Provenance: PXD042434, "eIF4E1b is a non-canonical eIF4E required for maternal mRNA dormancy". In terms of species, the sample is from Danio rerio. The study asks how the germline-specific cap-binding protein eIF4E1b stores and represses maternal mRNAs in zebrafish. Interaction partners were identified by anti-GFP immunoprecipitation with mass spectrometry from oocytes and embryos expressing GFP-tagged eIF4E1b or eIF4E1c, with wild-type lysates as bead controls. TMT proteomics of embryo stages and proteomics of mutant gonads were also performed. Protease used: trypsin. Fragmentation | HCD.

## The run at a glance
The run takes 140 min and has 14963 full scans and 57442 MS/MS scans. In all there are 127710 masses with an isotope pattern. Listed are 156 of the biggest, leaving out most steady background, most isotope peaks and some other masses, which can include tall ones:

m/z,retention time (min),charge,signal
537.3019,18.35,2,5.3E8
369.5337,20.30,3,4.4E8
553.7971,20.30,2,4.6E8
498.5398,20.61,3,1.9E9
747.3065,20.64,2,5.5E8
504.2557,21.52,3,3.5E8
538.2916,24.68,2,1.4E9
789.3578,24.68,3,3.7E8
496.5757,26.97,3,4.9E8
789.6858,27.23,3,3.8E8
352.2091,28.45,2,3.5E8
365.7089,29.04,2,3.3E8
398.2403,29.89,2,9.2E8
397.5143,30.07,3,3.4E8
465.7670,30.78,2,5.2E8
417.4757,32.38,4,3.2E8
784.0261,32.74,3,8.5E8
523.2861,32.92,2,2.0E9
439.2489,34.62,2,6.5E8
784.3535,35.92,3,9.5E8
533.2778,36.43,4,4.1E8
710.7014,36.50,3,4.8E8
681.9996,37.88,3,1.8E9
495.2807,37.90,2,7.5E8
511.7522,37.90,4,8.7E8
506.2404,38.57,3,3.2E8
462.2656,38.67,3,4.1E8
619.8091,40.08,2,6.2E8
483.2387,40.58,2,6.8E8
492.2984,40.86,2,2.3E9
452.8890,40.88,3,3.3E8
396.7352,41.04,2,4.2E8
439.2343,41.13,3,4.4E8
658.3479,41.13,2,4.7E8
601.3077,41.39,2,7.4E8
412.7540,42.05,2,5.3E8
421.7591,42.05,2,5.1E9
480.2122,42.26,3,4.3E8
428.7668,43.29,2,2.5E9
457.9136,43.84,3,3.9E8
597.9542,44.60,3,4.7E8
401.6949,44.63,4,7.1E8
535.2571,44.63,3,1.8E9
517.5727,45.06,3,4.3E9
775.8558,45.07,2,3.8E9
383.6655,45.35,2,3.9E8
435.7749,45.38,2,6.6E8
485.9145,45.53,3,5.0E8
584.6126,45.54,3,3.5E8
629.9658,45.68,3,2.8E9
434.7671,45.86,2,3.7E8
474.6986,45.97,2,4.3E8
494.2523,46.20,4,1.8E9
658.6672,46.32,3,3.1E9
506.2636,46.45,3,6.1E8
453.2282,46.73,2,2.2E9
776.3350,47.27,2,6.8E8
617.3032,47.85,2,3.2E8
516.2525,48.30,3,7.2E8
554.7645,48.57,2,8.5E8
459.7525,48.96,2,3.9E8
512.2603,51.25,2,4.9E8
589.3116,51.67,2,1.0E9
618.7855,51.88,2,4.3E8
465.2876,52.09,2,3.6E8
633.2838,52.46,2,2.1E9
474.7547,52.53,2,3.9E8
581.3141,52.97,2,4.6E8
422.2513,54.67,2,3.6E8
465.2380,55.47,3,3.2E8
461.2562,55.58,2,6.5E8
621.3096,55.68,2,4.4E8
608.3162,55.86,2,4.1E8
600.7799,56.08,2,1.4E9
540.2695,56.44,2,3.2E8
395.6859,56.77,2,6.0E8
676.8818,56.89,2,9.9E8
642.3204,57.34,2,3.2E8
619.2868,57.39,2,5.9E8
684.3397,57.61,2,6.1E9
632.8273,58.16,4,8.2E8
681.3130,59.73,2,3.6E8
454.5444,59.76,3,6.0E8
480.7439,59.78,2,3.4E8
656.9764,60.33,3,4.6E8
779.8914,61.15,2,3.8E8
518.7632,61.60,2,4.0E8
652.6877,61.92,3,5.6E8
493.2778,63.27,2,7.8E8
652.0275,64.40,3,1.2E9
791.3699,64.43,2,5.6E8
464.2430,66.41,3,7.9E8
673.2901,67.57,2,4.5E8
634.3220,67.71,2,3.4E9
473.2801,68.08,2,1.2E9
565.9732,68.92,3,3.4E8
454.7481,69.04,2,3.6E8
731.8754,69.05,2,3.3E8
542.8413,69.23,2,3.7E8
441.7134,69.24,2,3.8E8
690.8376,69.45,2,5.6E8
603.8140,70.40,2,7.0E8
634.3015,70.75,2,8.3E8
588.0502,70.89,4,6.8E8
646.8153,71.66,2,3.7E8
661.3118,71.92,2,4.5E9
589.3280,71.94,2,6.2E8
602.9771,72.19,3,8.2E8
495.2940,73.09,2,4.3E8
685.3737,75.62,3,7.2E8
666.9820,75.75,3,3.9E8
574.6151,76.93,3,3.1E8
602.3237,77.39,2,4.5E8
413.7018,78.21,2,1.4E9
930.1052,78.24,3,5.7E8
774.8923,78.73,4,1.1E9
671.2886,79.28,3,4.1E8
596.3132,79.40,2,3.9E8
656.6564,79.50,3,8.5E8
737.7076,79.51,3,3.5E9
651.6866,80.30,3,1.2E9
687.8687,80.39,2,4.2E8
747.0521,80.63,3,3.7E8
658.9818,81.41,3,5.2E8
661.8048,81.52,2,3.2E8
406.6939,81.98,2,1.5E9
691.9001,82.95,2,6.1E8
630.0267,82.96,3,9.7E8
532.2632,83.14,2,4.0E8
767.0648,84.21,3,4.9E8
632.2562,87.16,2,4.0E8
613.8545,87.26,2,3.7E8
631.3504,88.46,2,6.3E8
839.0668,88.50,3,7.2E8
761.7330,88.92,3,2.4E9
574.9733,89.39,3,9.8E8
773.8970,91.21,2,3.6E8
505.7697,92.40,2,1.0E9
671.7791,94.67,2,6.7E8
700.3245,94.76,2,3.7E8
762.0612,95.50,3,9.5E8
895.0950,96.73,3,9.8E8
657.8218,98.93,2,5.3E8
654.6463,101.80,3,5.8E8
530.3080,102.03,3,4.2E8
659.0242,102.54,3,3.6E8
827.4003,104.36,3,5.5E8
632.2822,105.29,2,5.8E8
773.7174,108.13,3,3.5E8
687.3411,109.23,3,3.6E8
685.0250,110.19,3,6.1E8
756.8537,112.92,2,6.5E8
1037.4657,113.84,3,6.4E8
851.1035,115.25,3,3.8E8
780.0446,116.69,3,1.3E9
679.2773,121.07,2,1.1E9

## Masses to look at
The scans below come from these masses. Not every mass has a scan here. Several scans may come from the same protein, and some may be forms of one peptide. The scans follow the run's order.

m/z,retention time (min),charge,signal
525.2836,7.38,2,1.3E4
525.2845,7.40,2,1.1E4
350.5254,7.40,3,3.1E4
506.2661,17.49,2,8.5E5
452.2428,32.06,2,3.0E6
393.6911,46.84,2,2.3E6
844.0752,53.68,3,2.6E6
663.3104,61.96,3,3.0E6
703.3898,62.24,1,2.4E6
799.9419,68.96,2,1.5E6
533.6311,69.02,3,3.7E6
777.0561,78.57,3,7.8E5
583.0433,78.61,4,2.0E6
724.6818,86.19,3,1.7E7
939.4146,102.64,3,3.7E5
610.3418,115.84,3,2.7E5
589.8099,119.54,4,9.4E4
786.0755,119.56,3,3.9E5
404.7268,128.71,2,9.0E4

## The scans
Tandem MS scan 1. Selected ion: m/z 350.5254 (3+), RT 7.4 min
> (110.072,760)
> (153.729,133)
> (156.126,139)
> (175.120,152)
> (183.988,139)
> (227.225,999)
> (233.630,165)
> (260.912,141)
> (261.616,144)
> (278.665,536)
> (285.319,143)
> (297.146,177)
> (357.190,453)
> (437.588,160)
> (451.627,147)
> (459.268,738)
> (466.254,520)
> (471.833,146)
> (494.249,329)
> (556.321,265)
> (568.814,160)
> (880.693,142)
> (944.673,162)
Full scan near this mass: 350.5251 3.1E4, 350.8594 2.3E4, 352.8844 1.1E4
Ranked matches:
* RAEHPGGVAR: 85%
* none of these: 15%
Source protein: RalA-binding protein 1 (ralbp1, Q6NYN4)
Interpreted peaks: 110.072 imm. H | 175.120 y1 | 278.665 y6^2+ | 357.190 b3 | 459.268 y5 | 466.254 a4 | 494.249 b4 | 556.321 y6

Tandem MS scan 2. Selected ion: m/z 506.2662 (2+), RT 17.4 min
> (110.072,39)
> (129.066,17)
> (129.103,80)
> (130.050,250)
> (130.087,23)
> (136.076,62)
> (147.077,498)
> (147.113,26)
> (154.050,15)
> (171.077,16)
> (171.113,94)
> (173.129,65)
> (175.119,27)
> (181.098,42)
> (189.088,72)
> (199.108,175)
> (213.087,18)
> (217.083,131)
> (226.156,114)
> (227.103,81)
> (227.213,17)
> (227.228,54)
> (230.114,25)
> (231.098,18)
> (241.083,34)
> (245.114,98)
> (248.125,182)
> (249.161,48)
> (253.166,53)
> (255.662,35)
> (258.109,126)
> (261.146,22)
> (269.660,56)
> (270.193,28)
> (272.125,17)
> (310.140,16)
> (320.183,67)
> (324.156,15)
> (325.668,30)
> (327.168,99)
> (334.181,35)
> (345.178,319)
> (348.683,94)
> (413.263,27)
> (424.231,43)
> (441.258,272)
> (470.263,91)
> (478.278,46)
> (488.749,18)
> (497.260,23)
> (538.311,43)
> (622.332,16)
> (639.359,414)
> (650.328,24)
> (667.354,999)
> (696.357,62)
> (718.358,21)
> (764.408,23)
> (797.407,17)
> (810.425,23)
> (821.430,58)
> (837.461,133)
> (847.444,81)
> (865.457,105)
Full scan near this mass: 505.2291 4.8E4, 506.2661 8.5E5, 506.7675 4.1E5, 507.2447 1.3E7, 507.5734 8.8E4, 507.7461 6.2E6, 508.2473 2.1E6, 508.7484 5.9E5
Ranked matches:
* LRGNPEPTQ: 99%
Source protein: Myosin-11a isoform X2 (myh11a, A0A8M9QAD3)
Interpreted peaks: 129.066 y1-H2O | 130.050 y1-NH3 | 147.077 y1 | 171.113 int(PT-CO) | 181.098 int(PT-H2O) | 199.108 int(PT) | 227.103 int(PE) | 230.114 y2-H2O | 231.098 y2-NH3 | 248.125 y2 | 253.166 b2-NH3 | 261.146 b5-NH3^2+ | 269.660 b5^2+ | 270.193 b2 | 324.156 int(PEP) | 325.668 b6-NH3^2+ | 327.168 y3-H2O | 334.181 b6^2+ | 345.178 y3 | 413.263 a4 | 424.231 b4-NH3 | 441.258 b4 | 497.260 precursor-H2O^2+ | 538.311 b5 | 639.359 a6 | 650.328 b6-NH3 | 667.354 b6 | 764.408 b7 | 837.461 a8 | 847.444 b8-H2O | 865.457 b8

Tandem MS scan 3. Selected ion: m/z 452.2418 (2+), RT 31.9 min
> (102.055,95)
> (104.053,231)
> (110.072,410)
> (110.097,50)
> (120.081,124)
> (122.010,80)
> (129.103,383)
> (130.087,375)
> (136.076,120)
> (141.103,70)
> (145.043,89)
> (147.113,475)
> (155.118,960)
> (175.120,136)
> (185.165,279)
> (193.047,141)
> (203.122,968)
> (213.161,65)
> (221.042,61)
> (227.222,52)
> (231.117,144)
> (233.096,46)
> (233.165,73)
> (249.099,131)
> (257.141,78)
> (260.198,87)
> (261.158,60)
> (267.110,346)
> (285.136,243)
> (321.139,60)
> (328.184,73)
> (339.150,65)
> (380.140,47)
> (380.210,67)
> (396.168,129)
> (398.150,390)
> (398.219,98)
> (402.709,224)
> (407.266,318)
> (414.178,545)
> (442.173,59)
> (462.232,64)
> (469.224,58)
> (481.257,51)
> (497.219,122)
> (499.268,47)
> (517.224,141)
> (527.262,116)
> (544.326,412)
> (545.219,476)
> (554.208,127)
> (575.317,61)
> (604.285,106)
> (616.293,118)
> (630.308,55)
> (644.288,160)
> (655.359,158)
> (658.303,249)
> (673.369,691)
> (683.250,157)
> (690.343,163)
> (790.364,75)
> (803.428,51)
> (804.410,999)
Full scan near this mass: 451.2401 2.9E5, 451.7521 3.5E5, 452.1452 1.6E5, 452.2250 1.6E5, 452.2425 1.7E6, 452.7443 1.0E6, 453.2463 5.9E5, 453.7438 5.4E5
Ranked matches:
* VMEHFIK: 95%
Source protein: Endoplasmic reticulum chaperone BIP (hspa5, Q7SZD3)
Interpreted peaks: 102.055 imm. E | 104.053 imm. M | 110.072 imm. H | 120.081 imm. F | 129.103 y1-H2O | 130.087 y1-NH3 | 147.113 y1 | 203.122 a2 | 231.117 b2 | 249.099 int(EH-H2O) | 257.141 int(HF-CO) | 260.198 y2 | 267.110 int(EH) | 285.136 int(HF) | 328.184 y5-H2O^2+ | 380.140 int(MEH-H2O) | 396.168 int(EHF-H2O) | 398.150 int(MEH) | 398.219 int(HFI) | 402.709 y6^2+ | 407.266 y3 | 414.178 int(EHF) | 469.224 a4 | 497.219 b4 | 527.262 int(EHFI) | 544.326 y4 | 545.219 int(MEHF) | 616.293 a5 | 644.288 b5 | 655.359 y5-H2O | 673.369 y5 | 804.410 y6

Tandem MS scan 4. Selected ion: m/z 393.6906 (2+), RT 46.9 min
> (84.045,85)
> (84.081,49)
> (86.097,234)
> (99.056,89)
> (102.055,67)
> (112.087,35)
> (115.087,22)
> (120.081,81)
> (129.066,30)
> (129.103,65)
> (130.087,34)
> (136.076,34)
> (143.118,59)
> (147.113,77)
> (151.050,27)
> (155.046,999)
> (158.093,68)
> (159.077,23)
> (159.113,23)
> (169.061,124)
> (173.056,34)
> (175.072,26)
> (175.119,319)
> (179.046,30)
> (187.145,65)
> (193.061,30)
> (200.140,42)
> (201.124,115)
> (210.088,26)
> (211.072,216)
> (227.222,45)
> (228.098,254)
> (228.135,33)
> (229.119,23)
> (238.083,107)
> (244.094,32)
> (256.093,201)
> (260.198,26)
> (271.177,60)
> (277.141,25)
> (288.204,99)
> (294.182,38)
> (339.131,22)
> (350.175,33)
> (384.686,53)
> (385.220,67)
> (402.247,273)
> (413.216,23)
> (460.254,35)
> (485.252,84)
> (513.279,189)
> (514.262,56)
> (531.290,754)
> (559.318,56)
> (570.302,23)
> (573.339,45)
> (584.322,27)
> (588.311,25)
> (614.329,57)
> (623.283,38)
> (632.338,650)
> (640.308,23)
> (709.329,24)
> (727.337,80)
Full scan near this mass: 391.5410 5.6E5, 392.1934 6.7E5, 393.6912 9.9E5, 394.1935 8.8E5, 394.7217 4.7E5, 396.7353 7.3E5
Ranked matches: no confident match

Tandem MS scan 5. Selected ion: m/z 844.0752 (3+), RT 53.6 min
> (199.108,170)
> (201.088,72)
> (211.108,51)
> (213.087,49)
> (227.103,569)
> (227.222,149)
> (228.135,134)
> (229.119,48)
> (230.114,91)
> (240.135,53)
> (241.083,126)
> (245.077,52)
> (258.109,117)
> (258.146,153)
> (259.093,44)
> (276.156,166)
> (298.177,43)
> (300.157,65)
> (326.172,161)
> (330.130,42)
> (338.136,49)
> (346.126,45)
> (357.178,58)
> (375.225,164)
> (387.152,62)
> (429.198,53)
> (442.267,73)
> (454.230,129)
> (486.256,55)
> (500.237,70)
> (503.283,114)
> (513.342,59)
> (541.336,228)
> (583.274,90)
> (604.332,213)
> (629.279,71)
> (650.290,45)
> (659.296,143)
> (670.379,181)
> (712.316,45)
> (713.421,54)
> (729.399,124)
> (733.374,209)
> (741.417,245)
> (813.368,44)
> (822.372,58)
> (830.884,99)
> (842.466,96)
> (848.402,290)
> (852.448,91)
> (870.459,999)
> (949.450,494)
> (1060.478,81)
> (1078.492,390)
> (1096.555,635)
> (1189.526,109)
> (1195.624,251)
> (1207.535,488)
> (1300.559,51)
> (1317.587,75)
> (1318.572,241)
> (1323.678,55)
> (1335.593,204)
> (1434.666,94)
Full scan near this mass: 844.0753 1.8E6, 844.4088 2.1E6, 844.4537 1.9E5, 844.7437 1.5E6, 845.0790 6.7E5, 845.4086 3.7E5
Ranked matches:
* KIEAVEAEPEVQEETDETQVEK: 75%
* none of these: 25%
Interpreted peaks: 199.108 int(EP-CO) | 201.088 int(EA) | 211.108 int(VE-H2O) | 227.103 int(EP) | 228.135 int(VQ) | 229.119 int(VE) | 230.114 int(TQ) | 241.083 int(EE-H2O) | 245.077 int(DE) | 258.109 int(QE) | 258.146 y2-H2O | 259.093 int(EE) | 276.156 y2 | 300.157 int(EAV) | 326.172 int(PEV) | 330.130 int(EAE) | 346.126 int(ETD) | 357.178 int(EVQ) | 375.225 y3 | 387.152 int(QEE) | 429.198 int(EAVE) | 442.267 b4 | 454.230 int(PEVQ) | 486.256 y4-NH3 | 503.283 y4 | 513.342 a5 | 541.336 b5 | 583.274 int(PEVQE) | 604.332 y5 | 659.296 y11-H2O^2+ | 670.379 b6 | 712.316 int(PEVQEE) | 713.421 a7 | 733.374 y6 | 741.417 b7 | 822.372 y14-NH3^2+ | 830.884 y14^2+ | 842.466 a8 | 848.402 y7 | 852.448 b8-H2O | 870.459 b8 | 949.450 y8 | 1060.478 y9-H2O | 1078.492 y9 | 1096.555 b10 | 1189.526 y10-H2O | 1195.624 b11 | 1207.535 y10 | 1317.587 y11-H2O | 1318.572 y11-NH3 | 1323.678 b12 | 1335.593 y11 | 1434.666 y12

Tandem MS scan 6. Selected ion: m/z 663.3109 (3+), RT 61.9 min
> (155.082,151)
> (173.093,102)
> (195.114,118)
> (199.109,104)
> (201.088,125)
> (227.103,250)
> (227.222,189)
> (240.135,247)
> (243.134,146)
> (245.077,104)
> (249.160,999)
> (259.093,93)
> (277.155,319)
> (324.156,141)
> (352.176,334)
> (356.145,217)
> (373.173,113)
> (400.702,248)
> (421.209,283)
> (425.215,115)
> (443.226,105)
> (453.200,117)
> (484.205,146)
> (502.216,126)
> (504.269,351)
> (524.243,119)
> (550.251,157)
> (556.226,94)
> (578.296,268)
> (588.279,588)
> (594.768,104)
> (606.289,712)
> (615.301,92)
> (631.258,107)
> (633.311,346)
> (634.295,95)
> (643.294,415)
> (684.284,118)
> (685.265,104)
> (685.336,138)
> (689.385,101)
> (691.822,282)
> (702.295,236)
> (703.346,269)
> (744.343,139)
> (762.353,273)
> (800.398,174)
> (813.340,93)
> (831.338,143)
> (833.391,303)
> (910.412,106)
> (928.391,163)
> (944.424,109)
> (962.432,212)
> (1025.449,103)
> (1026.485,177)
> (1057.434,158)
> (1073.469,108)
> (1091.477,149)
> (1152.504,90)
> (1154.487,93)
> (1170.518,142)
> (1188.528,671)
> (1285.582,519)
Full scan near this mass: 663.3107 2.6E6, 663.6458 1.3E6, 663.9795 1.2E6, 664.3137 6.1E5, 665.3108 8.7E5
Ranked matches:
* LYGSAGGPPPEEAEEKDEL: 99%
Source protein: Endoplasmic reticulum chaperone BIP (hspa5, Q7SZD3)
Interpreted peaks: 155.082 int(GP) | 173.093 int(EA-CO) | 195.114 int(PP) | 199.109 int(PE-CO) | 201.088 int(EA) | 227.103 int(PE) | 243.134 y2-H2O | 245.077 int(DE) | 249.160 a2 | 259.093 int(EE) | 277.155 b2 | 324.156 int(PPE) | 356.145 int(PEE) | 373.173 int(EKD) | 421.209 b4 | 453.200 int(PPEE) | 502.216 int(EEKD) | 504.269 y4 | 550.251 int(PPPEE) | 556.226 int(PEEAE) | 578.296 a7 | 588.279 b7-H2O | 594.768 y10^2+ | 606.289 b7 | 615.301 y5-H2O | 633.311 y5 | 634.295 y11-H2O^2+ | 643.294 y11^2+ | 685.265 int(PEEAEE) | 685.336 b8-H2O | 691.822 y12^2+ | 703.346 b8 | 744.343 y6-H2O | 762.353 y6 | 800.398 b9 | 833.391 y7 | 944.424 y8-H2O | 962.432 y8 | 1026.485 b11 | 1073.469 y9-H2O | 1091.477 y9 | 1170.518 y10-H2O | 1188.528 y10 | 1285.582 y11

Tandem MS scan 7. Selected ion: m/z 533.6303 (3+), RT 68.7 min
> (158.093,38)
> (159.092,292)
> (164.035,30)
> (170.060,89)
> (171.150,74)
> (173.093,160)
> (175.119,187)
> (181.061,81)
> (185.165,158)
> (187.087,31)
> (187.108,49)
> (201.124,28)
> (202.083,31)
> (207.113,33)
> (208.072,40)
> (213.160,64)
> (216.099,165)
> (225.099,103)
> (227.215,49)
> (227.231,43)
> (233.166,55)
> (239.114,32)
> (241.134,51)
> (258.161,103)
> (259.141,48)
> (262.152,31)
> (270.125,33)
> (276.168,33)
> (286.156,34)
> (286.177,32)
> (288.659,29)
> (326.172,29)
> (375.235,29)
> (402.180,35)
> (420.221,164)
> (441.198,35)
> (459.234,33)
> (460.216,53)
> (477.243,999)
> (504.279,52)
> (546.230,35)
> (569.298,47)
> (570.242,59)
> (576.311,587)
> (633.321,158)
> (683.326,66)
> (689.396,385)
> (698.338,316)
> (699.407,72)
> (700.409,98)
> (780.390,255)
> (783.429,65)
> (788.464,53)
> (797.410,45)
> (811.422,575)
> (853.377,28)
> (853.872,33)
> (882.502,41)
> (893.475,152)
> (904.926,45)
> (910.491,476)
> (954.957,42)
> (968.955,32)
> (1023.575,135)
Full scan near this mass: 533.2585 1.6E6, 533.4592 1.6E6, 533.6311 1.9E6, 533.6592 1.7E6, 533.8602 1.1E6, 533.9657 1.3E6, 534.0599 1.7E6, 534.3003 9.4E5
Ranked matches:
* KPDIDEIVLVGGSTR: 99%
Source protein: Endoplasmic reticulum chaperone BIP (hspa5, Q7SZD3)
Interpreted peaks: 158.093 y1-NH3 | 175.119 y1 | 185.165 int(IV-CO) | 202.083 int(GGS) | 213.160 int(IV) | 259.141 y2-NH3 | 276.168 y2 | 288.659 y6^2+ | 326.172 int(PDI) | 420.221 y4 | 441.198 int(PDID) | 459.234 y5-H2O | 460.216 y5-NH3 | 477.243 y5 | 569.298 b5 | 570.242 int(PDIDE) | 576.311 y6 | 683.326 int(PDIDEI) | 689.396 y7 | 698.338 b6 | 783.429 a7 | 788.464 y8 | 811.422 b7 | 882.502 a8 | 910.491 b8 | 1023.575 b9

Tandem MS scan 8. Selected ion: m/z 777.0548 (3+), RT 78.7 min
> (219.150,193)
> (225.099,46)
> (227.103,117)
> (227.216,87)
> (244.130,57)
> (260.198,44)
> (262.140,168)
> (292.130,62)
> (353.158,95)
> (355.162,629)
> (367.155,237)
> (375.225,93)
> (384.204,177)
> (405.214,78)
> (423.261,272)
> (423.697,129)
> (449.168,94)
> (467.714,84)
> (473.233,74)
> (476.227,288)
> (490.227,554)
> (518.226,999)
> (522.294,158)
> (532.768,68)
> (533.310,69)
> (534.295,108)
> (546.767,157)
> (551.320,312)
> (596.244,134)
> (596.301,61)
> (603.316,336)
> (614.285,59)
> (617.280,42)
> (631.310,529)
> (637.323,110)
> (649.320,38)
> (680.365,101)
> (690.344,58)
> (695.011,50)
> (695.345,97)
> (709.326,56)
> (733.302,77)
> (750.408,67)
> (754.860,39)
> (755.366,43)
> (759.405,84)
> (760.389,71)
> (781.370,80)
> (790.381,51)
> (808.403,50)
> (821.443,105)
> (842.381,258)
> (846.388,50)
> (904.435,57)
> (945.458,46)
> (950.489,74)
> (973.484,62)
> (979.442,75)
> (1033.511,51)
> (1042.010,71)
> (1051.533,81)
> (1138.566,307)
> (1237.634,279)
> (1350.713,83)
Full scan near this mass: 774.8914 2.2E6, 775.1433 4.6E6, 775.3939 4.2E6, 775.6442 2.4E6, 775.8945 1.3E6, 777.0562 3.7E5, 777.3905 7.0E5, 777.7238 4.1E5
Ranked matches:
* FVHSENQHLVSTEALDFLDK: 99%
Source protein: Casein kinase II subunit alpha isoform X1 (csnk2a1, A0AC58HFB8)
Interpreted peaks: 219.150 a2 | 225.099 int(HS) | 244.130 y2-H2O | 262.140 y2 | 375.225 y3 | 384.204 b3 | 490.227 b8^2+ | 522.294 y4 | 546.767 b9^2+ | 596.301 b10^2+ | 637.323 y5 | 649.320 y17^3+ | 690.344 b12^2+ | 695.011 y18^3+ | 695.345 y18^3+ isotope | 750.408 y6 | 754.860 b13^2+ | 755.366 b13^2+ isotope | 781.370 b14-H2O^2+ | 790.381 b14^2+ | 821.443 y7 | 842.381 b7 | 904.435 b16^2+ | 950.489 y8 | 973.484 y17^2+ | 979.442 b8 | 1042.010 y18^2+ | 1051.533 y9 | 1138.566 y10 | 1237.634 y11 | 1350.713 y12

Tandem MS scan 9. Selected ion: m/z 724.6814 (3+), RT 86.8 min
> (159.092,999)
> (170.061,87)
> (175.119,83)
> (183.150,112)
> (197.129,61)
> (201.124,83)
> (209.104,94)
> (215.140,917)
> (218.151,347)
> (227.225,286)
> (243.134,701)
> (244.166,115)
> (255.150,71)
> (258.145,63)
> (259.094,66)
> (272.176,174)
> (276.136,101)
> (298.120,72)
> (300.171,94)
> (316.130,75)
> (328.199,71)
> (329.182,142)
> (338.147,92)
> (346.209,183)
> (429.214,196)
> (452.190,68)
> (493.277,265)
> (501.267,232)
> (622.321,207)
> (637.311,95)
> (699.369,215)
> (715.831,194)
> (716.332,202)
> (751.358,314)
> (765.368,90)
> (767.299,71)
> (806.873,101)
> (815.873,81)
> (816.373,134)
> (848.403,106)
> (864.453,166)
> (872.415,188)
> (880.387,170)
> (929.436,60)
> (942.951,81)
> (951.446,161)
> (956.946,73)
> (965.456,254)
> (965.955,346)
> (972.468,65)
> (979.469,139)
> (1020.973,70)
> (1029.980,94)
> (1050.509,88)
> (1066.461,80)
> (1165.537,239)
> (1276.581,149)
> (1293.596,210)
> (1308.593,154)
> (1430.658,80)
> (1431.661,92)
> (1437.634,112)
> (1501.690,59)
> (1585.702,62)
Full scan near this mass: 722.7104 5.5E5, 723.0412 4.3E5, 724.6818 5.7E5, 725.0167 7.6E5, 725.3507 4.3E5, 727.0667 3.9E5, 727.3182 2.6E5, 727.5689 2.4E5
Ranked matches:
* IEWLEAHQDADLEEFQAK: 99%
Source protein: Endoplasmic reticulum chaperone BIP (hspa5, Q7SZD3)
Interpreted peaks: 159.092 imm. W | 201.124 y2-NH3 | 209.104 int(AH) | 215.140 a2 | 218.151 y2 | 243.134 b2 | 259.094 int(EE) | 272.176 int(WL-CO) | 276.136 int(FQ) | 298.120 int(EW-H2O) | 300.171 int(WL) | 316.130 int(EW) | 328.199 y3-H2O | 329.182 y3-NH3 | 338.147 int(EAH) | 346.209 y3 | 429.214 b3 | 452.190 int(AHQD) | 493.277 y4 | 622.321 y5 | 715.831 y12^2+ | 716.332 y12^2+ isotope | 751.358 y6 | 806.873 y14-H2O^2+ | 815.873 y14^2+ | 816.373 y14^2+ isotope | 864.453 y7 | 872.415 y15^2+ | 956.946 y16-NH3^2+ | 965.456 y16^2+ | 965.955 y16^2+ isotope | 979.469 y8 | 1020.973 y17-H2O^2+ | 1029.980 y17^2+ | 1050.509 y9 | 1165.537 y10 | 1276.581 y11-NH3 | 1293.596 y11 | 1308.593 b11 | 1430.658 y12 | 1431.661 y12 isotope | 1501.690 y13

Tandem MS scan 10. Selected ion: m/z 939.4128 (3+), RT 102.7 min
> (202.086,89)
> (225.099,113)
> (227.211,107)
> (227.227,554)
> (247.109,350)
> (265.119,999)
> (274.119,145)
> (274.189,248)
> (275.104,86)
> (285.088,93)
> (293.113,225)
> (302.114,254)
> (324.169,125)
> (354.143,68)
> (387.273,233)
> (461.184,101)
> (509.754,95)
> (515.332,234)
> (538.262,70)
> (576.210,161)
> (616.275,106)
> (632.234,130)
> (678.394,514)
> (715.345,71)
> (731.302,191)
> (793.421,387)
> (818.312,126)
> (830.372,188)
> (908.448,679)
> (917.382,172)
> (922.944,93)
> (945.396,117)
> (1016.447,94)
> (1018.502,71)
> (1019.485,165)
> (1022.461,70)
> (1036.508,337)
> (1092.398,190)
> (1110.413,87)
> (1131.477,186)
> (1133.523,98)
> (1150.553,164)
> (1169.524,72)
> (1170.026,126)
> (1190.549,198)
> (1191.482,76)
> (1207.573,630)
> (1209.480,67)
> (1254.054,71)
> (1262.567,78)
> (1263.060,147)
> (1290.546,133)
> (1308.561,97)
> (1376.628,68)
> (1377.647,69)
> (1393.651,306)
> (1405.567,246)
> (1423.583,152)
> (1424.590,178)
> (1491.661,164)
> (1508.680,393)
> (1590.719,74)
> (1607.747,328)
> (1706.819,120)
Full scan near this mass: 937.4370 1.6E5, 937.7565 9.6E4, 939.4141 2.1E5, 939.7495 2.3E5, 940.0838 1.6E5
Ranked matches:
* EYWDYESHVVDWGNQDDYQLVR: 99%
Source protein: Casein kinase II subunit alpha isoform X1 (csnk2a1, A0AC58HFB8)
Interpreted peaks: 225.099 int(SH) | 265.119 a2 | 274.119 int(WD-CO) | 274.189 y2 | 275.104 b2-H2O | 293.113 b2 | 302.114 int(WD) | 324.169 int(SHV) | 354.143 int(ESH) | 387.273 y3 | 461.184 b3-H2O | 509.754 y8-H2O^2+ | 515.332 y4 | 576.210 b4-H2O | 678.394 y5 | 793.421 y6 | 908.448 y7 | 1018.502 y8-H2O | 1019.485 y8-NH3 | 1036.508 y8 | 1092.398 b8-H2O | 1110.413 b8 | 1133.523 y9-NH3 | 1150.553 y9 | 1169.524 y19^2+ | 1170.026 y19^2+ isotope | 1190.549 y10-NH3 | 1191.482 b9-H2O | 1207.573 y10 | 1209.480 b9 | 1254.054 y20-NH3^2+ | 1262.567 y20^2+ | 1263.060 y20^2+ isotope | 1290.546 b10-H2O | 1308.561 b10 | 1376.628 y11-NH3 | 1393.651 y11 | 1405.567 b11-H2O | 1423.583 b11 | 1424.590 b11 isotope | 1491.661 y12-NH3 | 1508.680 y12 | 1590.719 y13-NH3 | 1607.747 y13 | 1706.819 y14

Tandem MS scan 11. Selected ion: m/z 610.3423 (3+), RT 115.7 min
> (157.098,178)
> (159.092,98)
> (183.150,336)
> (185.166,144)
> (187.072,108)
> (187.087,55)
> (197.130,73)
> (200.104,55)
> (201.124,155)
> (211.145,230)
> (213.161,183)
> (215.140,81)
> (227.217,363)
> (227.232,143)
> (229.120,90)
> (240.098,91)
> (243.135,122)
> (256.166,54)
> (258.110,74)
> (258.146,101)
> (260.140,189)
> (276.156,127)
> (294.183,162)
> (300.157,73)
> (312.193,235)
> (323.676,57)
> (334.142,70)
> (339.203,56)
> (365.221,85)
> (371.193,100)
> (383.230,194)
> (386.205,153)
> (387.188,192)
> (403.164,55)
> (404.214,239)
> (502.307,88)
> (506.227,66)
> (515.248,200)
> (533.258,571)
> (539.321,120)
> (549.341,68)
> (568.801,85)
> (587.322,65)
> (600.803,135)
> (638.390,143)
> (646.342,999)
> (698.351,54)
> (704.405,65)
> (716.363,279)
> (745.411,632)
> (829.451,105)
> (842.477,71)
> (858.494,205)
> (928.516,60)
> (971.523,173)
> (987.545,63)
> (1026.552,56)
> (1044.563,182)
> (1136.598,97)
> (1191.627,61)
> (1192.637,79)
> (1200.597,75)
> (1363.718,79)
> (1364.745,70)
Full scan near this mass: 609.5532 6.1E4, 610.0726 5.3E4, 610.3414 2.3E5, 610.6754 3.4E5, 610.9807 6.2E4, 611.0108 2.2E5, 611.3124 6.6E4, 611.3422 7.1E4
Ranked matches:
* VGVPLTAFGELVLEQEK: 99%
Source protein: RING-type E3 ubiquitin transferase (mul3, A0A8M2BIE5)
Interpreted peaks: 157.098 b2 | 183.150 int(PL-CO) | 185.166 int(LV-CO) | 187.072 int(GE) | 197.130 int(VP) | 211.145 int(PL) | 213.161 int(LV) | 215.140 int(LT) | 240.098 int(EQ-H2O) | 243.135 int(EL) | 256.166 b3 | 258.110 int(EQ) | 258.146 y2-H2O | 276.156 y2 | 294.183 int(PLT-H2O) | 300.157 int(GEL) | 312.193 int(PLT) | 323.676 y5^2+ | 334.142 int(FGE) | 371.193 int(LEQ) | 383.230 int(PLTA) | 386.205 y3-H2O | 387.188 y3-NH3 | 404.214 y3 | 515.248 y4-H2O | 533.258 y4 | 549.341 b6-H2O | 587.322 int(PLTAFG) | 638.390 b7 | 646.342 y5 | 745.411 y6 | 842.477 b9 | 858.494 y7 | 971.523 b10 | 987.545 y8 | 1026.552 y9-H2O | 1044.563 y9 | 1191.627 y10 | 1192.637 y10 isotope | 1363.718 y12

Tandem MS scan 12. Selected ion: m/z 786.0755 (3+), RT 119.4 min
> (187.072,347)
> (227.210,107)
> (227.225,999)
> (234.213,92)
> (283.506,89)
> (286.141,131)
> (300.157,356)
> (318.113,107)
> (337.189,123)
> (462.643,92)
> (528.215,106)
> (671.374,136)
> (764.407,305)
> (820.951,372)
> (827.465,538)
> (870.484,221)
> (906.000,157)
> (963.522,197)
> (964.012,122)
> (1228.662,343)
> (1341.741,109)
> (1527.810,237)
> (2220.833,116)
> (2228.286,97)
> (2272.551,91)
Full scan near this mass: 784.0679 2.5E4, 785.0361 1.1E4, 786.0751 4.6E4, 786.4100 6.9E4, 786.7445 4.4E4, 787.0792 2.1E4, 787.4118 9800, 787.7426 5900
Ranked matches:
* EGLMDAVLGEISGEKPIALEER: 90%
Source protein: RING-type E3 ubiquitin transferase (mul3, A0A8M2BIE5)
Interpreted peaks: 187.072 b2 | 286.141 int(DAV) | 300.157 b3 | 318.113 int(MDA) | 528.215 b5-H2O | 671.374 y12^2+ | 764.407 y14^2+ | 820.951 y15^2+ | 827.465 y7 | 870.484 y16^2+ | 906.000 y17^2+ | 963.522 y18^2+ | 1228.662 y11 | 1341.741 y12 | 1527.810 y14

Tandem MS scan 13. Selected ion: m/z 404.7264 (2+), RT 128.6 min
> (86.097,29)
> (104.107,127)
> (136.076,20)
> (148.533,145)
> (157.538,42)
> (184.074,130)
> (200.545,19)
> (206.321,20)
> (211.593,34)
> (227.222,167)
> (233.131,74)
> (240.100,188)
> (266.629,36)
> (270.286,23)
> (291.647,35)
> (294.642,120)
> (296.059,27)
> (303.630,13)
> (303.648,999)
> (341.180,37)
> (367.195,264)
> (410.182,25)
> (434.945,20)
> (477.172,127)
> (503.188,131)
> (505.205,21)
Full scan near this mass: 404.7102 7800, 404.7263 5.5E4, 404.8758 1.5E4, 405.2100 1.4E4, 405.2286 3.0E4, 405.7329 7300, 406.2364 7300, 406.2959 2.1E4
Ranked matches: not identified

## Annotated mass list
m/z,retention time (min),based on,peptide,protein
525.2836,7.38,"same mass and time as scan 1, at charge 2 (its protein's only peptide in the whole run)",RAEHPGGVAR,ralbp1 (rests on one peptide)
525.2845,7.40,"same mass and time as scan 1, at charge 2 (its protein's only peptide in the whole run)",RAEHPGGVAR,ralbp1 (rests on one peptide)
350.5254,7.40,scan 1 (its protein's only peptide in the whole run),RAEHPGGVAR,ralbp1 (rests on one peptide)
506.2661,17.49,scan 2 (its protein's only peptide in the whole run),LRGNPEPTQ,myh11a (rests on one peptide)
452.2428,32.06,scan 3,VMEHFIK,hspa5
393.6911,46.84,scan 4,unknown,-
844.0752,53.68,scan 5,KIEAVEAEPEVQEETDETQVEK (uncertain),-
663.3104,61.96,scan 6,LYGSAGGPPPEEAEEKDEL,hspa5
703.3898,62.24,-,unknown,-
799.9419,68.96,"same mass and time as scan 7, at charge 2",KPDIDEIVLVGGSTR,hspa5
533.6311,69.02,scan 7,KPDIDEIVLVGGSTR,hspa5
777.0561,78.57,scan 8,FVHSENQHLVSTEALDFLDK,csnk2a1
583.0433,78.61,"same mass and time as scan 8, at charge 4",FVHSENQHLVSTEALDFLDK,csnk2a1
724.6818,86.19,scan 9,IEWLEAHQDADLEEFQAK,hspa5
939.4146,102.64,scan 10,EYWDYESHVVDWGNQDDYQLVR,csnk2a1
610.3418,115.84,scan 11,VGVPLTAFGELVLEQEK,mul3
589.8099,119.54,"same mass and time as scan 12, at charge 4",EGLMDAVLGEISGEKPIALEER,mul3
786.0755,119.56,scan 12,EGLMDAVLGEISGEKPIALEER,mul3
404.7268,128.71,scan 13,unknown,-

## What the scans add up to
- Scans 3, 6, 7 and 9: 4 peptides of Endoplasmic reticulum chaperone BIP (hspa5, Q7SZD3). These scans cover residues 260-266, 351-365, 600-617 and 632-650 of its 650 residues.
- Scans 8 and 10: 2 peptides of Casein kinase II subunit alpha isoform X1 (csnk2a1, A0AC58HFB8). These scans cover residues 22-43 and 284-303 of its 395 residues.
- Scans 11 and 12: 2 peptides of RING-type E3 ubiquitin transferase (mul3, A0A8M2BIE5). These scans cover residues 164-185 and 191-207 of its 270 residues.